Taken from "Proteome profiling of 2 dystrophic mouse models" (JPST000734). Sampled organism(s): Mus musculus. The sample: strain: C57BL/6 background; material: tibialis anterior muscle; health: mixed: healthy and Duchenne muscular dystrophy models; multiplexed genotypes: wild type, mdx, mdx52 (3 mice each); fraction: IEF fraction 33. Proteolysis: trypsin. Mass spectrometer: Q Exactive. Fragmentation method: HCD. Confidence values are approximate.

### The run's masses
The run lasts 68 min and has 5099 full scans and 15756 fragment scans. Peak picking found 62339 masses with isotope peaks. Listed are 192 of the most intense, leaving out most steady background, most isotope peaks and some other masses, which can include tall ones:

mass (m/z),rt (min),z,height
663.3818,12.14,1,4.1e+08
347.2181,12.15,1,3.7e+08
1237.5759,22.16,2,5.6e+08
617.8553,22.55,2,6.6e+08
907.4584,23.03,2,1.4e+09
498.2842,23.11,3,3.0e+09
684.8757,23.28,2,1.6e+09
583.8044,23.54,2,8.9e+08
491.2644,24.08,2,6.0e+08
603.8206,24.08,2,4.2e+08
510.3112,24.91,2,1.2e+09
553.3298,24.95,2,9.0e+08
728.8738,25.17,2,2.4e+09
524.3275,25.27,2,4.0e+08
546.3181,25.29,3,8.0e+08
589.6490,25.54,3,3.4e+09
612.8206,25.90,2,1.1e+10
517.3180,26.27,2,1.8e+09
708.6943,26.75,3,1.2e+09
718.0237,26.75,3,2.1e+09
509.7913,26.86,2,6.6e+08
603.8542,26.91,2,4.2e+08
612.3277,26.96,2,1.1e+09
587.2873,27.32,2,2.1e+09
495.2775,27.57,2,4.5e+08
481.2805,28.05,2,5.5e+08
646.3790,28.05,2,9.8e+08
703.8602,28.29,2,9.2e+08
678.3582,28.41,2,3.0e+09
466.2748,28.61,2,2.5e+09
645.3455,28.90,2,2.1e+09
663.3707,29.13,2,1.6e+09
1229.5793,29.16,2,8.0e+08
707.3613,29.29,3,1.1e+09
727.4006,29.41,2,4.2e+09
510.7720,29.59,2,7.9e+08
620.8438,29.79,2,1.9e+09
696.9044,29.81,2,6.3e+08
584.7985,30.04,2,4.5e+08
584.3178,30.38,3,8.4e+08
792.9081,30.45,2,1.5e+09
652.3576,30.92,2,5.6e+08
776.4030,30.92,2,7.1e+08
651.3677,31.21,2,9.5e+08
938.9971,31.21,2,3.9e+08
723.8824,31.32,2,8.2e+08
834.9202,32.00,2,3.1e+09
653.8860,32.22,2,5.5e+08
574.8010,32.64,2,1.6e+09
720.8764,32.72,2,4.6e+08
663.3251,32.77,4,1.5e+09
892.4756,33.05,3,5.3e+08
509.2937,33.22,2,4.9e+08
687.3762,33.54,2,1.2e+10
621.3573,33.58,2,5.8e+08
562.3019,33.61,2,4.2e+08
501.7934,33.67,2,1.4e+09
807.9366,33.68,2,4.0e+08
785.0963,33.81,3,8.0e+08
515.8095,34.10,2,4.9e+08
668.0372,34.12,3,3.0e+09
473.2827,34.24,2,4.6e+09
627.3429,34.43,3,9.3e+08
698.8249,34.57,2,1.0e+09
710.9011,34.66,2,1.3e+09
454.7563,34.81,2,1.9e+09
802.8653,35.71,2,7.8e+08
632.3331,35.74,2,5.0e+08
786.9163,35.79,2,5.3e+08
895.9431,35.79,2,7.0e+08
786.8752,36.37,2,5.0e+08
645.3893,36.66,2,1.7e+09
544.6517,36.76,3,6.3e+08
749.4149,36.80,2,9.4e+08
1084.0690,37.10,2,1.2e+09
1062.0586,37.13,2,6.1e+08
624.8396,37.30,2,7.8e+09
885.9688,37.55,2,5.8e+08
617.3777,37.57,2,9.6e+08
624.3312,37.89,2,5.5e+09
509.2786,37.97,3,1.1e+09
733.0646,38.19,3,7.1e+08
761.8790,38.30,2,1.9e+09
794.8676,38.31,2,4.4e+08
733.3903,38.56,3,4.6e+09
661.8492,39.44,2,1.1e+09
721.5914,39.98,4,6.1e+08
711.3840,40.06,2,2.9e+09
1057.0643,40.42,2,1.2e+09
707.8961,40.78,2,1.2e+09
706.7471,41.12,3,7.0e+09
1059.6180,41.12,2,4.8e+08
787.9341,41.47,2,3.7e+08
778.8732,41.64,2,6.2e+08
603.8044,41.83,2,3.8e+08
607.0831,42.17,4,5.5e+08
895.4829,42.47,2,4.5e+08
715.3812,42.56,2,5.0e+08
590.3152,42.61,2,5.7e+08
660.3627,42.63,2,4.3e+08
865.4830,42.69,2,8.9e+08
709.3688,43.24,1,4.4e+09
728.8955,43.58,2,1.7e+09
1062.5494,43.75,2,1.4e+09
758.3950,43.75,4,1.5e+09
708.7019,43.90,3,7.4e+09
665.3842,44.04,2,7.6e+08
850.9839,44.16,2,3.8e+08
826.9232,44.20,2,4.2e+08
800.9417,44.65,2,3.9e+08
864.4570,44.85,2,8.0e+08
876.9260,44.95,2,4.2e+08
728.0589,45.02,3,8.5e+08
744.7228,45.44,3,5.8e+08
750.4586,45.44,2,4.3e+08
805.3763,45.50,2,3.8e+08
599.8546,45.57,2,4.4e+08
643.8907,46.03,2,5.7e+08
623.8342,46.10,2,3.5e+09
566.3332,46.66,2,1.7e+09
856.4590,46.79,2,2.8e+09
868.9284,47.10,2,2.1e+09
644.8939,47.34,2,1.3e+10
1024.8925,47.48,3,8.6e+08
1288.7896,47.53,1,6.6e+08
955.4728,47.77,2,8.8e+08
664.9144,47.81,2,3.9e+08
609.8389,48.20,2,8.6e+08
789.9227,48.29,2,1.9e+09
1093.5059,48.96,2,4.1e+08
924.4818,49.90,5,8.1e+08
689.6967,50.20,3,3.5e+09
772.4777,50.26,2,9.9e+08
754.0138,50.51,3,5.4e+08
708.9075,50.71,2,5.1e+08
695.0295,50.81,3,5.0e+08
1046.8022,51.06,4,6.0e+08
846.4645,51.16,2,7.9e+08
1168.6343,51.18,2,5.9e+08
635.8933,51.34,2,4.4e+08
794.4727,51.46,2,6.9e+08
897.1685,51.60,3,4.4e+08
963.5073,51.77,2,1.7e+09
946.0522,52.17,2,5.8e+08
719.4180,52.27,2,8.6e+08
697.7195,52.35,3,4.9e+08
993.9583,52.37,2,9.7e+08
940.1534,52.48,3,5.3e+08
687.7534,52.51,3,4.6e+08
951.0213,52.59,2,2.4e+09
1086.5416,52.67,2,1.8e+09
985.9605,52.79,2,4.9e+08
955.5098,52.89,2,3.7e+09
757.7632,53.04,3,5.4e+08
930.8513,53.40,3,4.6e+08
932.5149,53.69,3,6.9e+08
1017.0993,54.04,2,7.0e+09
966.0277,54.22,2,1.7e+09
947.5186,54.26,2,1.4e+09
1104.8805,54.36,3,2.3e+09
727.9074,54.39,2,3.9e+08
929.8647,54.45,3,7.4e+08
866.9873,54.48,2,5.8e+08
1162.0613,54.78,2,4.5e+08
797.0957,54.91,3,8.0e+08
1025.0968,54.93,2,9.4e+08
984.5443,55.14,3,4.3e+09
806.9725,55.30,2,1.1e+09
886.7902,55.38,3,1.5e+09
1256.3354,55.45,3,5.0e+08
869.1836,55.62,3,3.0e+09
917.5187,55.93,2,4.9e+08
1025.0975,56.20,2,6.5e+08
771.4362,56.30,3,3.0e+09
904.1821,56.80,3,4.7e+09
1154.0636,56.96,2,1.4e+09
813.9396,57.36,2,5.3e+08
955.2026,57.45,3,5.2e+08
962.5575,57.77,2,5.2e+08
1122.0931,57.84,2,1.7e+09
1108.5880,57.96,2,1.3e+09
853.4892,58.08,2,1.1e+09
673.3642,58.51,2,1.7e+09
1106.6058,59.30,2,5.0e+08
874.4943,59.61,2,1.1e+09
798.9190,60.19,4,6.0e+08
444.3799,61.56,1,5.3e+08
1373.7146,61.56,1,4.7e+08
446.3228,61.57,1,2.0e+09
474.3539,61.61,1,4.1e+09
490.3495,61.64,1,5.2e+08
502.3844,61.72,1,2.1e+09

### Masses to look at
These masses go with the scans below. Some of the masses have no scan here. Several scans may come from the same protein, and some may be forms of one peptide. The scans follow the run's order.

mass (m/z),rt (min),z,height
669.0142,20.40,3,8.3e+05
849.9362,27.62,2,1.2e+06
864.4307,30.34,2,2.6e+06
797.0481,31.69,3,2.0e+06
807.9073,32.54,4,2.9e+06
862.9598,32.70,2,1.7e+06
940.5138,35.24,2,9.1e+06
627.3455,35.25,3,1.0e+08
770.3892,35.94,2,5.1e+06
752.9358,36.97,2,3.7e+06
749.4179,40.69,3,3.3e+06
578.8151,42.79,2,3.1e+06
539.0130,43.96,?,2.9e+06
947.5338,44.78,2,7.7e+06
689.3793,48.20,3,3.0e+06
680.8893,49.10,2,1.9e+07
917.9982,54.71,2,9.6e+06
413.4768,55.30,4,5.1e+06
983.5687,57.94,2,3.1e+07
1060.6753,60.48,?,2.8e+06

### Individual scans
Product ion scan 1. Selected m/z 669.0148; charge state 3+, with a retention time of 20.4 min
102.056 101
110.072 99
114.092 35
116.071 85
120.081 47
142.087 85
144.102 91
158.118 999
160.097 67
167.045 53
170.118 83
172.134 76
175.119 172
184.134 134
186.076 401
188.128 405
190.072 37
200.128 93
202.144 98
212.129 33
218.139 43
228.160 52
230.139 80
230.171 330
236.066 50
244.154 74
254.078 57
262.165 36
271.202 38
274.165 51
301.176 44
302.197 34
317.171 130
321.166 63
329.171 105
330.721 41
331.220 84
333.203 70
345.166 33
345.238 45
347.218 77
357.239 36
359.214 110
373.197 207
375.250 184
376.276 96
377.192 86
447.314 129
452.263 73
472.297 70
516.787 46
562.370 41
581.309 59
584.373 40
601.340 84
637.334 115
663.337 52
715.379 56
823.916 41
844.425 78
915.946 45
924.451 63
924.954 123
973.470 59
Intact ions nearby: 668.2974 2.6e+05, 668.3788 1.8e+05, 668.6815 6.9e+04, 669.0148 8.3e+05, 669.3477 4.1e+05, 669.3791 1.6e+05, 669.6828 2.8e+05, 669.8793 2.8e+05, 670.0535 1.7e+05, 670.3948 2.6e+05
Assigned peaks:
imm. E 102.056
y1 175.119
intact tag 230.171
y3^2 330.721
a1 331.220
b1 359.214
y5^2 452.263
b2 472.297
y6^2 516.787
y7^2 581.309
b3 601.340
precursor-NH3^3 663.337
b4 715.379
y11^2 823.916
b5 844.425
b6 973.470
Best candidate: [TMT6plex]-ELENEEENEQK[TMT6plex]R
P(correct): 0.75
Could also be: anything else, 0.25

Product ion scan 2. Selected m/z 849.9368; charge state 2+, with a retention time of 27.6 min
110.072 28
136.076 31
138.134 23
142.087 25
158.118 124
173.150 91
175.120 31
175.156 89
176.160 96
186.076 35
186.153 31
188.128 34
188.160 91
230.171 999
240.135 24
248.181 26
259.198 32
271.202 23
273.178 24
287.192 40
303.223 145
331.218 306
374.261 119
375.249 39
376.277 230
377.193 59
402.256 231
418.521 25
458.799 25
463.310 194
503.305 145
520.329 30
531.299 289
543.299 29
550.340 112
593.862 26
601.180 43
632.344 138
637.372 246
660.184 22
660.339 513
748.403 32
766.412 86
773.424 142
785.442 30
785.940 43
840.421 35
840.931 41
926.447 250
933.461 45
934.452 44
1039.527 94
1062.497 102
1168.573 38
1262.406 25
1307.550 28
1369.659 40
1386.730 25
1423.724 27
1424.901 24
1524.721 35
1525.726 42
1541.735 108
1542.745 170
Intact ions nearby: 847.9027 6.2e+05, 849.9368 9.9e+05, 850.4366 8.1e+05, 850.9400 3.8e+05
Assigned peaks:
intact tag 230.171
a1 303.223
b1 331.218
a2 374.261
y1 376.277
b2 402.256
y2 463.310
a3 503.305
b3 531.299
y3 550.340
a4 632.344
y4 637.372
b4 660.339
y5-H2O 748.403
y5 766.412
b5 773.424
precursor-H2O^2 840.931
y6 926.447
b6 933.461
y7 1039.527
b7 1062.497
y8 1168.573
Best candidate: [TMT6plex]-TAEEIC[Carbamidomethyl]ESSSK[TMT6plex]
P(correct): 0.99
From: GTP-binding protein 2 (Gtpbp2, Q3UJK4)

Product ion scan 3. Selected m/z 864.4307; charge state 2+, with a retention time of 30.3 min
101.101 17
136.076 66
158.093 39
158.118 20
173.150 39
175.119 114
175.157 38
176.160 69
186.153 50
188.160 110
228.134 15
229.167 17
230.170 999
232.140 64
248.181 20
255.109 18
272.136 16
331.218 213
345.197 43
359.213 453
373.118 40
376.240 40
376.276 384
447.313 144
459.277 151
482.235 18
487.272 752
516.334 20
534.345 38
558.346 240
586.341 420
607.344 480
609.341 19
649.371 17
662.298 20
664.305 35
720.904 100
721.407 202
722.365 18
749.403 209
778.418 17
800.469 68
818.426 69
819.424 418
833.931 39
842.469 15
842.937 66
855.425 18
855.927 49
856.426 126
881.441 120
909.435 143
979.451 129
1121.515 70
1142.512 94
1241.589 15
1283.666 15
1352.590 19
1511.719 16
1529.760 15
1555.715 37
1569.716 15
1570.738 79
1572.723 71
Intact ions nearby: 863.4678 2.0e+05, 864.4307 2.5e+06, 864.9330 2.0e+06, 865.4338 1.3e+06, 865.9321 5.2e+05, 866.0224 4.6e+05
Assigned peaks:
imm. Y 136.076
internal QV 228.134
intact tag 230.170
a1 331.218
b1 359.213
internal C[Carbamidomethyl]PD 373.118
y1 376.276
y2 447.313
a2 459.277
b2 487.272
a3 558.346
b3 586.341
y3 607.344
a4 721.407
y4 722.365
b4 749.403
y5 819.424
precursor-H2O^2 855.425
a5 881.441
b5 909.435
y6 979.451
b7 1121.515
y7 1142.512
y8 1241.589
b9 1352.590
Best candidate: [TMT6plex]-EQVYC[Carbamidomethyl]PDC[Carbamidomethyl]AK[TMT6plex]
P(correct): 0.99
From: Four and a half LIM domains protein 1 (Fhl1, P97447)

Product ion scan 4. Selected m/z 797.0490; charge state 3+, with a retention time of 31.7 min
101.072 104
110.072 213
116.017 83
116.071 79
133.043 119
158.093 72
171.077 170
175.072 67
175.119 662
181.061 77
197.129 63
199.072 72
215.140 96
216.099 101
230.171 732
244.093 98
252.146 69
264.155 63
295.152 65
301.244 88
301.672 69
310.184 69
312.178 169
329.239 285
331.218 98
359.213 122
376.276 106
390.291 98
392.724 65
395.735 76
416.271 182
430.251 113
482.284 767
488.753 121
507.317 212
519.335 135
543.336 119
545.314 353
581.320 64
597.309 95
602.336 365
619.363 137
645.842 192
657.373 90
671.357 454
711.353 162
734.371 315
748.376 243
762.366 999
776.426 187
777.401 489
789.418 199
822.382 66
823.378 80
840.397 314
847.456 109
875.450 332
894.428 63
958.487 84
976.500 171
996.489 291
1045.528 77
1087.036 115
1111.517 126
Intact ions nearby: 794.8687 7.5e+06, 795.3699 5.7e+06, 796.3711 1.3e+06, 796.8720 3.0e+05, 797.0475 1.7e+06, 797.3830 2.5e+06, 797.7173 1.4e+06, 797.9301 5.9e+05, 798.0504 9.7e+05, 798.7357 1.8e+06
Assigned peaks:
imm. Q 101.072
imm. H 110.072
imm. C(cam) 133.043
y1-NH3 158.093
internal SS 175.072
y1 175.119
internal LT-H2O 197.129
internal LT 215.140
internal SQ 216.099
intact tag 230.171
internal QD 244.093
y2-NH3 295.152
a1 301.244
y2 312.178
b1 329.239
b2 416.271
y4 482.284
b3 545.314
y5 597.309
b4 602.336
y6 711.353
a5 734.371
b5 762.366
y7-H2O 822.382
y7-NH3 823.378
y7 840.397
a6 847.456
b6 875.450
b7-H2O 958.487
b7 976.500
y9 996.489
b8-H2O 1045.528
y10 1111.517
Best candidate: [TMT6plex]-VSEGC[Carbamidomethyl]LTSSQDGVENDGLHR
P(correct): 0.99
From: Pseudouridylate synthase 7 homolog (Pus7, Q91VU7)

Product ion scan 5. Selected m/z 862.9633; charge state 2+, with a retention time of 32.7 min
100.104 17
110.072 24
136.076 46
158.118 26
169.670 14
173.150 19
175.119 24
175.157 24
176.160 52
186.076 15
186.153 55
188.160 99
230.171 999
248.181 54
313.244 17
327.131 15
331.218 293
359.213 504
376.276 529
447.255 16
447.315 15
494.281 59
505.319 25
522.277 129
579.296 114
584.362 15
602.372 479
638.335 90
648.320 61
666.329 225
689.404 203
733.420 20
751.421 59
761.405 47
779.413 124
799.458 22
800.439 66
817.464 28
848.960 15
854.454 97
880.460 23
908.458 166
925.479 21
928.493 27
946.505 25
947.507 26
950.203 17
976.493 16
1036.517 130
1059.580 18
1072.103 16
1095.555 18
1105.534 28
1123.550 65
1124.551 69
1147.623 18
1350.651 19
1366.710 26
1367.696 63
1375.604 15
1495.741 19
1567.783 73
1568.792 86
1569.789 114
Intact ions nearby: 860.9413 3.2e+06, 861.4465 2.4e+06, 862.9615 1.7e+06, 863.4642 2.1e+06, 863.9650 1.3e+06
Assigned peaks:
imm. Y 136.076
intact tag 230.171
a1 331.218
b1 359.213
y1 376.276
a2 494.281
y2 505.319
b2 522.277
b3 579.296
y3-H2O 584.362
y3 602.372
a4 638.335
b4-H2O 648.320
b4 666.329
y4 689.404
a5 751.421
b5-H2O 761.405
b5 779.413
y5-H2O 799.458
y5-NH3 800.439
y5 817.464
precursor-NH3^2 854.454
a6 880.460
b6 908.458
y6-H2O 928.493
y6 946.505
y6 M+1 947.507
b7 1036.517
y7 1059.580
a8 1095.555
b8-H2O 1105.534
b8 1123.550
b8 M+1 1124.551
y10 1366.710
Best candidate: [TMT6plex]-EYGSLEQSPEK[TMT6plex]
P(correct): 0.99
From: E3 ubiquitin-protein ligase RNF10 (Rnf10, Q3UIW5)

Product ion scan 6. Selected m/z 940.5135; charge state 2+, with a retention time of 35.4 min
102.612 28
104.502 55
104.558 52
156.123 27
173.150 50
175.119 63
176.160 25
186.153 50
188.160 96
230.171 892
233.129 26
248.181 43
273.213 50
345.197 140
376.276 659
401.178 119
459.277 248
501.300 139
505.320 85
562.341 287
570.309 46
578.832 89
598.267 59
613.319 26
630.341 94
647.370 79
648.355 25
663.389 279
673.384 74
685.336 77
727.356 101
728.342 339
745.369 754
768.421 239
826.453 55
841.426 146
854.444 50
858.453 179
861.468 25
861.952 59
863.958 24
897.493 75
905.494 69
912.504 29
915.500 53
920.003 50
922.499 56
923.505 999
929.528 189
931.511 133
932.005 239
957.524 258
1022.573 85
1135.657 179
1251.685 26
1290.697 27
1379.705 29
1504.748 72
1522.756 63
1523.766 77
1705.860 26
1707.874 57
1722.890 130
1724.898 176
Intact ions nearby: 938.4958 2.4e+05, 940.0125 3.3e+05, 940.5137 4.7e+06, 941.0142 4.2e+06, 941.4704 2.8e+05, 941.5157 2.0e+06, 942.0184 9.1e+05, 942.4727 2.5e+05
Assigned peaks:
intact tag 230.171
b1 345.197
y1 376.276
internal RED 401.178
b2 501.300
y2 505.320
y3 562.341
b3-NH3 613.319
b3 630.341
y4 663.389
b4-H2O 727.356
b4-NH3 728.342
b4 745.369
y11^2 768.421
y5 826.453
b5-NH3 841.426
b5 858.453
y6-H2O 905.494
y6 923.505
a6 929.528
precursor-H2O^2 931.511
precursor-NH3^2 932.005
b6 957.524
y7 1022.573
y8 1135.657
b11 1504.748
Best candidate: [TMT6plex]-DREDLVPYTGEK[TMT6plex]
P(correct): 0.99
From: Tropomodulin-1 (Tmod1, P49813)

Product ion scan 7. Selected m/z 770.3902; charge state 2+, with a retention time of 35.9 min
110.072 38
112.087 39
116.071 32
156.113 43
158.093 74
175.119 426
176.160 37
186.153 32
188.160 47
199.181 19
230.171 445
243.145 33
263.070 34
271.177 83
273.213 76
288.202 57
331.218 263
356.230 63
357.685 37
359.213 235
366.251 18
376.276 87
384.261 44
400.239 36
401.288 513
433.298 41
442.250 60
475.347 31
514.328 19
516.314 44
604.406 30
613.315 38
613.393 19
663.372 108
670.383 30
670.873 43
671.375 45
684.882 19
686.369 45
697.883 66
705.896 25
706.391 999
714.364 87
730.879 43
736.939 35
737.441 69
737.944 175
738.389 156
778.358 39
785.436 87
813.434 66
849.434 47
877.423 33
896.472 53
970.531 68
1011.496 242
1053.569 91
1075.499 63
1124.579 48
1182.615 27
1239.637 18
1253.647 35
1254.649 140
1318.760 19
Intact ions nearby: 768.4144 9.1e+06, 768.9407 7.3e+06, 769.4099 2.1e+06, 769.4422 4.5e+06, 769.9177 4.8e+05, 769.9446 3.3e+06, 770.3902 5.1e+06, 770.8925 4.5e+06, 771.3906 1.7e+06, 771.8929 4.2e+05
Assigned peaks:
imm. R-NH3 112.087
y1-NH3 158.093
y1 175.119
intact tag 230.171
y2-NH3 271.177
y2 288.202
a1 331.218
b1 359.213
y3-NH3 384.261
y3 401.288
b2-CH4SO 442.250
y4 516.314
b4-CH4SO 613.315
b5-CH4SO 714.364
precursor-CH4SO^2 738.389
b5 778.358
b6-CH4SO 813.434
a6 849.434
b6 877.423
y9-CH4SO 970.531
b8-CH4SO 1075.499
Best candidate: [TMT6plex]-EM[Oxidation]GNTVM[Oxidation]DIIR
P(correct): 0.99
From: CD82 antigen (Cd82, P40237)

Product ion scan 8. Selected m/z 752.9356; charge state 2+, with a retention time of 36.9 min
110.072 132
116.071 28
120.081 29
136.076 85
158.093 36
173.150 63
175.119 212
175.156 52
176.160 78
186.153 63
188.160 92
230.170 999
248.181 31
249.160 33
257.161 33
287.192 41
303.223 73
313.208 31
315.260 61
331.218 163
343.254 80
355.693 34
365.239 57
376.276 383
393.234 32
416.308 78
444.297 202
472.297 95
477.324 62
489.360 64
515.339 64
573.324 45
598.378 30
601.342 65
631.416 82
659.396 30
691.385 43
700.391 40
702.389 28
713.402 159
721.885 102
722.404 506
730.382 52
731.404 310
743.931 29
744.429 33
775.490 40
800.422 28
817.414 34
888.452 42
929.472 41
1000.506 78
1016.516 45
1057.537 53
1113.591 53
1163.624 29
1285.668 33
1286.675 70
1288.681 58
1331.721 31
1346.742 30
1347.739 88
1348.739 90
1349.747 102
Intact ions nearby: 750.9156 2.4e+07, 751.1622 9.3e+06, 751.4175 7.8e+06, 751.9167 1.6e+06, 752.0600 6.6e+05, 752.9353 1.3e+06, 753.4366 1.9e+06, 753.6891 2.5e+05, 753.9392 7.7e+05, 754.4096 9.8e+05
Assigned peaks:
intact tag 230.170
a1 315.260
b1 343.254
y1 376.276
b2 472.297
y2 489.360
b3 601.342
a4 702.389
b4 730.382
precursor-H2O^2 743.931
precursor-NH3^2 744.429
y5 775.490
b5 817.414
b6 888.452
b7 1016.516
Best candidate: [TMT6plex]-LEEESAQLK[TMT6plex]
P(correct): 0.99
From: Rab GTPase-activating protein 1 (Rabgap1, A2AWA9)

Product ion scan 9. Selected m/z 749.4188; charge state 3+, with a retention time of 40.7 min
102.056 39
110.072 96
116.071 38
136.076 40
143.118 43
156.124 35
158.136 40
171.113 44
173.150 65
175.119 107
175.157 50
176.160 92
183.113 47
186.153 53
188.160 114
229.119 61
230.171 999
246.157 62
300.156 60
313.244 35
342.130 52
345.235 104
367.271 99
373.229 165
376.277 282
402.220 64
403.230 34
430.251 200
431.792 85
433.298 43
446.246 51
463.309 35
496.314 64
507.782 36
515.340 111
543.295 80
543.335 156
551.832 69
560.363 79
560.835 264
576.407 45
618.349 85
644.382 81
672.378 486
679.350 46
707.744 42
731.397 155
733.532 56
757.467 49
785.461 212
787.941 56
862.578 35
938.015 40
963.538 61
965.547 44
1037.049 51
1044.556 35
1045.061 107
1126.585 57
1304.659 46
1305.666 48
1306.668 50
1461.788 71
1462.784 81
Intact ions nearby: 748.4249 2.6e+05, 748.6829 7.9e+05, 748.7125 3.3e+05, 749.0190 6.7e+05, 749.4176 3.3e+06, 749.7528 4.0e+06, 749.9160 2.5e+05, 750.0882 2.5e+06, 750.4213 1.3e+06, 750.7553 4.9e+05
Assigned peaks:
imm. E 102.056
internal GL-CO 143.118
internal GL 171.113
intact tag 230.171
internal GLE 300.156
internal PED 342.130
a1 345.235
y2^2 367.271
b1 373.229
y1 376.277
b2 430.251
y3^2 431.792
y4^2 496.314
a3 515.340
b3 543.335
y5-H2O^2 551.832
y5^2 560.835
y6^2 618.349
a4 644.382
b4 672.378
y8^2 731.397
y2 733.532
a5 757.467
b5 785.461
y9^2 787.941
y3 862.578
b8 1126.585
y8 1461.788
y8 M+1 1462.784
Best candidate: [TMT6plex]-E[Methyl]GLELPEDEEEK[TMT6plex]K[TMT6plex]
P(correct): 0.90
From: Heat shock protein HSP 90-beta (Hsp90ab1, P11499) (or a close relative)

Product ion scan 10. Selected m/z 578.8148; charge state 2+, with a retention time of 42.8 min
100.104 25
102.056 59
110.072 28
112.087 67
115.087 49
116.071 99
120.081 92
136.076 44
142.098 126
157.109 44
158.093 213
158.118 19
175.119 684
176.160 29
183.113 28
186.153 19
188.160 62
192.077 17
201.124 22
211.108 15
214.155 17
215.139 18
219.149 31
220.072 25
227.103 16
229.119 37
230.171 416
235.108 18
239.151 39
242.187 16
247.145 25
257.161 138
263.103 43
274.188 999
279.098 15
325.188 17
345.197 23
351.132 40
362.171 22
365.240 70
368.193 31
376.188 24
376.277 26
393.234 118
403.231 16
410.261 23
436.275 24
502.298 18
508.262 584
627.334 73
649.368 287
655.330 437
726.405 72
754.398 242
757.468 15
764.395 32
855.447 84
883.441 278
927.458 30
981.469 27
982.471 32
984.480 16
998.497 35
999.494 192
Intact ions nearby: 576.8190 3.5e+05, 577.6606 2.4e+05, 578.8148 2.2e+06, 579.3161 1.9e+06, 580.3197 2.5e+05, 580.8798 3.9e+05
Assigned peaks:
imm. E 102.056
imm. R-NH3 112.087
imm. F 120.081
imm. Y 136.076
y1-H2O 157.109
y1-NH3 158.093
y1 175.119
internal VE-CO 201.124
internal VE-H2O 211.108
internal FV-CO 219.149
internal VE 229.119
intact tag 230.171
internal DF-CO 235.108
internal FV 247.145
y2-NH3 257.161
internal DF 263.103
y2 274.188
y5^2 325.188
internal DFV 362.171
a1 365.240
internal FVE 376.188
b1 393.234
y3 403.231
y4 502.298
b2 508.262
a3 627.334
y5 649.368
b3 655.330
a4 726.405
b4 754.398
y6 764.395
a5 855.447
b5 883.441
Best candidate: [TMT6plex]-YDFVEVR
P(correct): 0.99
From: Tolloid-like protein 2 (Tll2, Q9WVM6) (or a close relative)

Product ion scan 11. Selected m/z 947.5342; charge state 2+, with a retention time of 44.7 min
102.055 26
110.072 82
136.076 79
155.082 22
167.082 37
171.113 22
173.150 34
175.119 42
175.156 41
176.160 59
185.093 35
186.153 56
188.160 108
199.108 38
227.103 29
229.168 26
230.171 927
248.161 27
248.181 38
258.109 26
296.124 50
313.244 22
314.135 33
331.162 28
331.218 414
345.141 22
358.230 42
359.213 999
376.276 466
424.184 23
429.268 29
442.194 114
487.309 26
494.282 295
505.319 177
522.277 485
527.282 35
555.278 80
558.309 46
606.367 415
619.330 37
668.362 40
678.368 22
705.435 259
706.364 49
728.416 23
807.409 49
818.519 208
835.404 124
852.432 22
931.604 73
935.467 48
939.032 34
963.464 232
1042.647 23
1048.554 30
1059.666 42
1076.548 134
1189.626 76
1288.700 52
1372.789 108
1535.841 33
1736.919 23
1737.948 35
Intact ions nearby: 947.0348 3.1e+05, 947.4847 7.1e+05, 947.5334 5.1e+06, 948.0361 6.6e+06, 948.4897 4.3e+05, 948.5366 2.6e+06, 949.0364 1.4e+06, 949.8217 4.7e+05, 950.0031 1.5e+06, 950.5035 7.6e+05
Assigned peaks:
imm. E 102.055
imm. Y 136.076
internal PS-H2O 167.082
internal PS 185.093
intact tag 230.171
internal EQ 258.109
internal PSE-H2O 296.124
internal PSE 314.135
a1 331.218
internal SEQ 345.141
b1 359.213
y1 376.276
internal PSEQ 442.194
y2-H2O 487.309
a2 494.282
y2 505.319
b2 522.277
internal PSEQI 555.278
y3 606.367
b3 619.330
internal PSEQII 668.362
a4 678.368
y4 705.435
b4 706.364
a5 807.409
y5 818.519
b5 835.404
y6 931.604
a6 935.467
b6 963.464
a7 1048.554
y7 1059.666
b7 1076.548
b8 1189.626
b9 1288.700
y10 1372.789
y11 1535.841
Best candidate: [TMT6plex]-EYPSEQIIVTEK[TMT6plex]
P(correct): 0.99
From: DET1- and DDB1-associated protein 1 (Dda1, Q9D9Z5)

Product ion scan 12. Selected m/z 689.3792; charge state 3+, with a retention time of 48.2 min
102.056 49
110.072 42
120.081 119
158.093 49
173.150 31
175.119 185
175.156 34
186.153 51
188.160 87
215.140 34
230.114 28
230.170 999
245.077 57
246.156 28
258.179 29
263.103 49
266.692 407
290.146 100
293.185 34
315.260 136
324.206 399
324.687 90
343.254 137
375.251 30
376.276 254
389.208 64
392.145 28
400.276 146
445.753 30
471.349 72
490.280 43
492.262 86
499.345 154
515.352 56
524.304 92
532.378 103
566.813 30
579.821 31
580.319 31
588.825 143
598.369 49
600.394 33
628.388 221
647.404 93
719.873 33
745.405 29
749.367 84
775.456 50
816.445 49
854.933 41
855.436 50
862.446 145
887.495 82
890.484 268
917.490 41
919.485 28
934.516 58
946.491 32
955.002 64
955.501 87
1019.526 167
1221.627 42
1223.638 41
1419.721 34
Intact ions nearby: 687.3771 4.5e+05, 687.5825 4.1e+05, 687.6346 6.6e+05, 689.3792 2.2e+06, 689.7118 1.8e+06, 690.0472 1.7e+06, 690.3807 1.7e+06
Assigned peaks:
imm. E 102.056
imm. F 120.081
internal IT 215.140
intact tag 230.170
internal DE 245.077
y2-NH3^2 258.179
internal FD 263.103
y2^2 266.692
a1 315.260
y3^2 324.206
b1 343.254
y1 376.276
internal EFD 392.145
b2 400.276
a3 471.349
b3 499.345
y2-NH3 515.352
y7^2 524.304
y2 532.378
y8-H2O^2 579.821
y8-H2O^2 M+1 580.319
y8^2 588.825
a4 600.394
b4 628.388
y3 647.404
y10^2 719.873
y4-NH3 745.405
b5 775.456
y5-NH3 816.445
y13^2 862.446
b6 890.484
y6-NH3 917.490
y6 934.516
b7 1019.526
b11 1419.721
Best candidate: [TMT6plex]-LGVEFDEITADDRK[TMT6plex]
P(correct): 0.99
From: Fatty acid-binding protein, adipocyte (Fabp4, P04117)

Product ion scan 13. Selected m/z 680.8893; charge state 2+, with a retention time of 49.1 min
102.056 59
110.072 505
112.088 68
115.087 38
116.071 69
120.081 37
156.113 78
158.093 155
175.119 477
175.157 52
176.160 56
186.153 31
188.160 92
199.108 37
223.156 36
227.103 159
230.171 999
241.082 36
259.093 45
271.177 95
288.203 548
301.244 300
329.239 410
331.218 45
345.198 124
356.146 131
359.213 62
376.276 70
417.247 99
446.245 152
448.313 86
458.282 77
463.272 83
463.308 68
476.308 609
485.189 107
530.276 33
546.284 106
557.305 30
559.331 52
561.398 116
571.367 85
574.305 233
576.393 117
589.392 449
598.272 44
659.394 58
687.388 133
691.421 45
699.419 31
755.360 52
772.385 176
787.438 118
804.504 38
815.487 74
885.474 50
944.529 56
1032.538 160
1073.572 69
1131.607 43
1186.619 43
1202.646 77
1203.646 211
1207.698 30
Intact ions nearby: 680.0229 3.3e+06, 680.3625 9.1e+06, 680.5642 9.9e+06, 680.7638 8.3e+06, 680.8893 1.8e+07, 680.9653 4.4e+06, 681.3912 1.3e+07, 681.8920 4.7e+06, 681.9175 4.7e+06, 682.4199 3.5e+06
Assigned peaks:
imm. E 102.056
imm. R-NH3 112.088
imm. F 120.081
y1-NH3 158.093
y1 175.119
internal PE-CO 199.108
internal PE 227.103
intact tag 230.171
internal EE-H2O 241.082
internal EE 259.093
y2-NH3 271.177
y2 288.203
a1 301.244
b1 329.239
internal PEE 356.146
y3 417.247
a2 448.313
b2 476.308
internal PEEE 485.189
y4 546.284
a3 561.398
b3 589.392
internal PEEEL 598.272
y6-NH3 755.360
y6 772.385
b5 815.487
y7 885.474
b6 944.529
y8 1032.538
b7 1073.572
Best candidate: [TMT6plex]-VFIPEEELR
P(correct): 0.99
From: Myomesin-1 (Myom1, Q62234)

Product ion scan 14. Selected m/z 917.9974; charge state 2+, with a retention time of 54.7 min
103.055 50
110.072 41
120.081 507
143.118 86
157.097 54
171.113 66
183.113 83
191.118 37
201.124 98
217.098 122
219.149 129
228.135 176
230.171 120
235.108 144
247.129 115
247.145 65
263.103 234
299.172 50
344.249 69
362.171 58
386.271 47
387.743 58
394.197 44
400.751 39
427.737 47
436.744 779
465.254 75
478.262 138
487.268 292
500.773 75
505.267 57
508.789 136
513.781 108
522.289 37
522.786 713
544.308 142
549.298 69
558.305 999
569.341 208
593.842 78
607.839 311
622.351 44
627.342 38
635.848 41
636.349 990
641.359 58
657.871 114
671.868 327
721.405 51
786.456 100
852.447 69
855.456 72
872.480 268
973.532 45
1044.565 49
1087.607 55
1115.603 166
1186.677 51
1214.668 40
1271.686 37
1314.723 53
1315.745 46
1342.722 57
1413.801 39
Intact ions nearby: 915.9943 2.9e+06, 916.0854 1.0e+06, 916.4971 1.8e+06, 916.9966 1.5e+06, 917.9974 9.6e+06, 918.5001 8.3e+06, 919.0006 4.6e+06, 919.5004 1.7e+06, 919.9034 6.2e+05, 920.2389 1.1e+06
Assigned peaks:
imm. F 120.081
internal AV-CO 143.118
internal GV 157.097
internal AV 171.113
internal VF-CO 219.149
internal AVG 228.135
intact tag 230.171
internal FD-CO 235.108
y2 247.129
internal VF 247.145
internal FD 263.103
internal AAVG 299.172
internal VFD 362.171
b1 386.271
y3 394.197
b8-H2O^2 478.262
b8^2 487.268
b9-H2O^2 513.781
b9^2 522.786
b10-H2O^2 549.298
b10^2 558.305
b11^2 607.839
b12-H2O^2 627.342
b12^2 636.349
b5-NH3 641.359
b13^2 671.868
b14^2 721.405
b16^2 852.447
b7-NH3 855.456
b7 872.480
b8 973.532
b9 1044.565
a10 1087.607
b10 1115.603
a11 1186.677
b11 1214.668
b12 1271.686
b13 1342.722
Best candidate: [TMT6plex]-RGTGGVDTAAVGAVFDI
P(correct): 0.99
From: Creatine kinase M-type (Ckm, P07310)

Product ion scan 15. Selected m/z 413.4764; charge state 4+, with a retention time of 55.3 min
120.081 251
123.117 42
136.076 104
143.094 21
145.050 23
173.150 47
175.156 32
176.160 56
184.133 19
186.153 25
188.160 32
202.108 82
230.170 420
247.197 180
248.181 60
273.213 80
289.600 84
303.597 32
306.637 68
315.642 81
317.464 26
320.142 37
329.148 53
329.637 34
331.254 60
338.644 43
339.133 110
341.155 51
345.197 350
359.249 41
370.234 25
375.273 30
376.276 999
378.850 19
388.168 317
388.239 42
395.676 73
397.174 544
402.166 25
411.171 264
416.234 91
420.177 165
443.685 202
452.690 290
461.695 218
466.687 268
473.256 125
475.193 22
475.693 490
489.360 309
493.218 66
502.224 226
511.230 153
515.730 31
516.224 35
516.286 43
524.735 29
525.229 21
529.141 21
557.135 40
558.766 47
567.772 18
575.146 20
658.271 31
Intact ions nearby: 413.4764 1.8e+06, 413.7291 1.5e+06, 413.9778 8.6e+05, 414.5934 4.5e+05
Assigned peaks:
imm. F 120.081
imm. Y 136.076
intact tag 230.170
b1 345.197
y1-NH3 359.249
y1 376.276
a2 388.239
b2 416.234
b3 473.256
y2 489.360
y6^2 516.286
Best candidate: [TMT6plex]-DAGFYEVILK[TMT6plex] plus a calcium ion in place of two protons (+37.947 Da), site not determined
P(correct): 0.90
From: Myomesin-1 (Myom1, Q62234)

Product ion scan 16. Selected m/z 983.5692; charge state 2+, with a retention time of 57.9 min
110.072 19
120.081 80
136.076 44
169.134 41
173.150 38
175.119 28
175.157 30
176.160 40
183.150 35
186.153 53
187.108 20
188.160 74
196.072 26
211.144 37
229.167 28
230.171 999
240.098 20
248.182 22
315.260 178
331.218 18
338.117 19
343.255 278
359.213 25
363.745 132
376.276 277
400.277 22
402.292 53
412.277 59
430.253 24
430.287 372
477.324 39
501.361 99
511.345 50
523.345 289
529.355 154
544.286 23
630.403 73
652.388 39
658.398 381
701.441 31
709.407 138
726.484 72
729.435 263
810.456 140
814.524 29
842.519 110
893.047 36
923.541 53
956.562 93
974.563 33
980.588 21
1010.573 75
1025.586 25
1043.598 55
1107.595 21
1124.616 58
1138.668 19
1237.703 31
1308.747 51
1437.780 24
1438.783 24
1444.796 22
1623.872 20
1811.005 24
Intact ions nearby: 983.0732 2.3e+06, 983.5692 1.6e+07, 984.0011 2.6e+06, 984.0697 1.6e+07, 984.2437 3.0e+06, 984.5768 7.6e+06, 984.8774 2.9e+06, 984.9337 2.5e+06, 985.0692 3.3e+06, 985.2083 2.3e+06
Assigned peaks:
imm. F 120.081
internal SV 187.108
intact tag 230.171
a1 315.260
b1 343.255
y1 376.276
a2 402.292
b2-H2O 412.277
b2 430.287
a3 501.361
b3-H2O 511.345
y2 523.345
b3 529.355
a4 630.403
y3 652.388
b4 658.398
a5 701.441
y4 709.407
b5 729.435
y5 810.456
a6 814.524
b6 842.519
y6 923.541
b7 956.562
precursor-H2O^2 974.563
y7 1010.573
b8-H2O 1025.586
b8 1043.598
y8-NH3 1107.595
y8 1124.616
b9-H2O 1138.668
y9 1237.703
y10 1308.747
y11 1437.780
y11 M+1 1438.783
y13 1623.872
Best candidate: [TMT6plex]-LSVEALNSLTGEFK[TMT6plex]
P(correct): 0.99
From: Creatine kinase M-type (Ckm, P07310)

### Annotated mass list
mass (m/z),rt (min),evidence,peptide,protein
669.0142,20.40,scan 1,[TMT6plex]-ELENEEENEQK[TMT6plex]R (uncertain),-
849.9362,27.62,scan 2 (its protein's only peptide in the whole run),[TMT6plex]-TAEEIC[Carbamidomethyl]ESSSK[TMT6plex],Gtpbp2 (rests on one peptide)
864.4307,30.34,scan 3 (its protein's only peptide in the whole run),[TMT6plex]-EQVYC[Carbamidomethyl]PDC[Carbamidomethyl]AK[TMT6plex],Fhl1 (rests on one peptide)
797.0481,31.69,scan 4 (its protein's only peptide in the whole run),[TMT6plex]-VSEGC[Carbamidomethyl]LTSSQDGVENDGLHR,Pus7 (rests on one peptide)
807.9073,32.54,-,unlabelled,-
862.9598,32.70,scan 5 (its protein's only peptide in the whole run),[TMT6plex]-EYGSLEQSPEK[TMT6plex],Rnf10 (rests on one peptide)
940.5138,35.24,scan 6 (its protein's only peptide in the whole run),[TMT6plex]-DREDLVPYTGEK[TMT6plex],Tmod1 (rests on one peptide)
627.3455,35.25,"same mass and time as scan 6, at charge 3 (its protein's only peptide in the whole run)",[TMT6plex]-DREDLVPYTGEK[TMT6plex],Tmod1 (rests on one peptide)
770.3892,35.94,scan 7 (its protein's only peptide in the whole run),[TMT6plex]-EM[Oxidation]GNTVM[Oxidation]DIIR,Cd82 (rests on one peptide)
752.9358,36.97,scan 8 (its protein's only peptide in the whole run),[TMT6plex]-LEEESAQLK[TMT6plex],Rabgap1 (rests on one peptide)
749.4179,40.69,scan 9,[TMT6plex]-E[Methyl]GLELPEDEEEK[TMT6plex]K[TMT6plex],Hsp90ab1 (or a close relative)
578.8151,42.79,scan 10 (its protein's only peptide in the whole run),[TMT6plex]-YDFVEVR,Tll2 (or a close relative) (rests on one peptide)
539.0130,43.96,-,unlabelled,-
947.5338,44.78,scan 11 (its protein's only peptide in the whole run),[TMT6plex]-EYPSEQIIVTEK[TMT6plex],Dda1 (rests on one peptide)
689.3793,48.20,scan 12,[TMT6plex]-LGVEFDEITADDRK[TMT6plex],Fabp4
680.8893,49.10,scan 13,[TMT6plex]-VFIPEEELR,Myom1
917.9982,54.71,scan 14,[TMT6plex]-RGTGGVDTAAVGAVFDI,Ckm
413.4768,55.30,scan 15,"[TMT6plex]-DAGFYEVILK[TMT6plex], carrying a calcium ion in place of two protons (+37.947 Da) at an undetermined site",Myom1
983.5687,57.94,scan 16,[TMT6plex]-LSVEALNSLTGEFK[TMT6plex],Ckm
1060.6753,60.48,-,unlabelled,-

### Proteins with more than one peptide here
- Scans 13 and 15: 2 peptides of Myomesin-1 (Myom1, Q62234). These scans cover residues 1404-1413 and 1645-1653 of its 1667 residues.
- Scans 14 and 16: 2 peptides of Creatine kinase M-type (Ckm, P07310). These scans cover residues 157-170 and 320-336 of its 381 residues.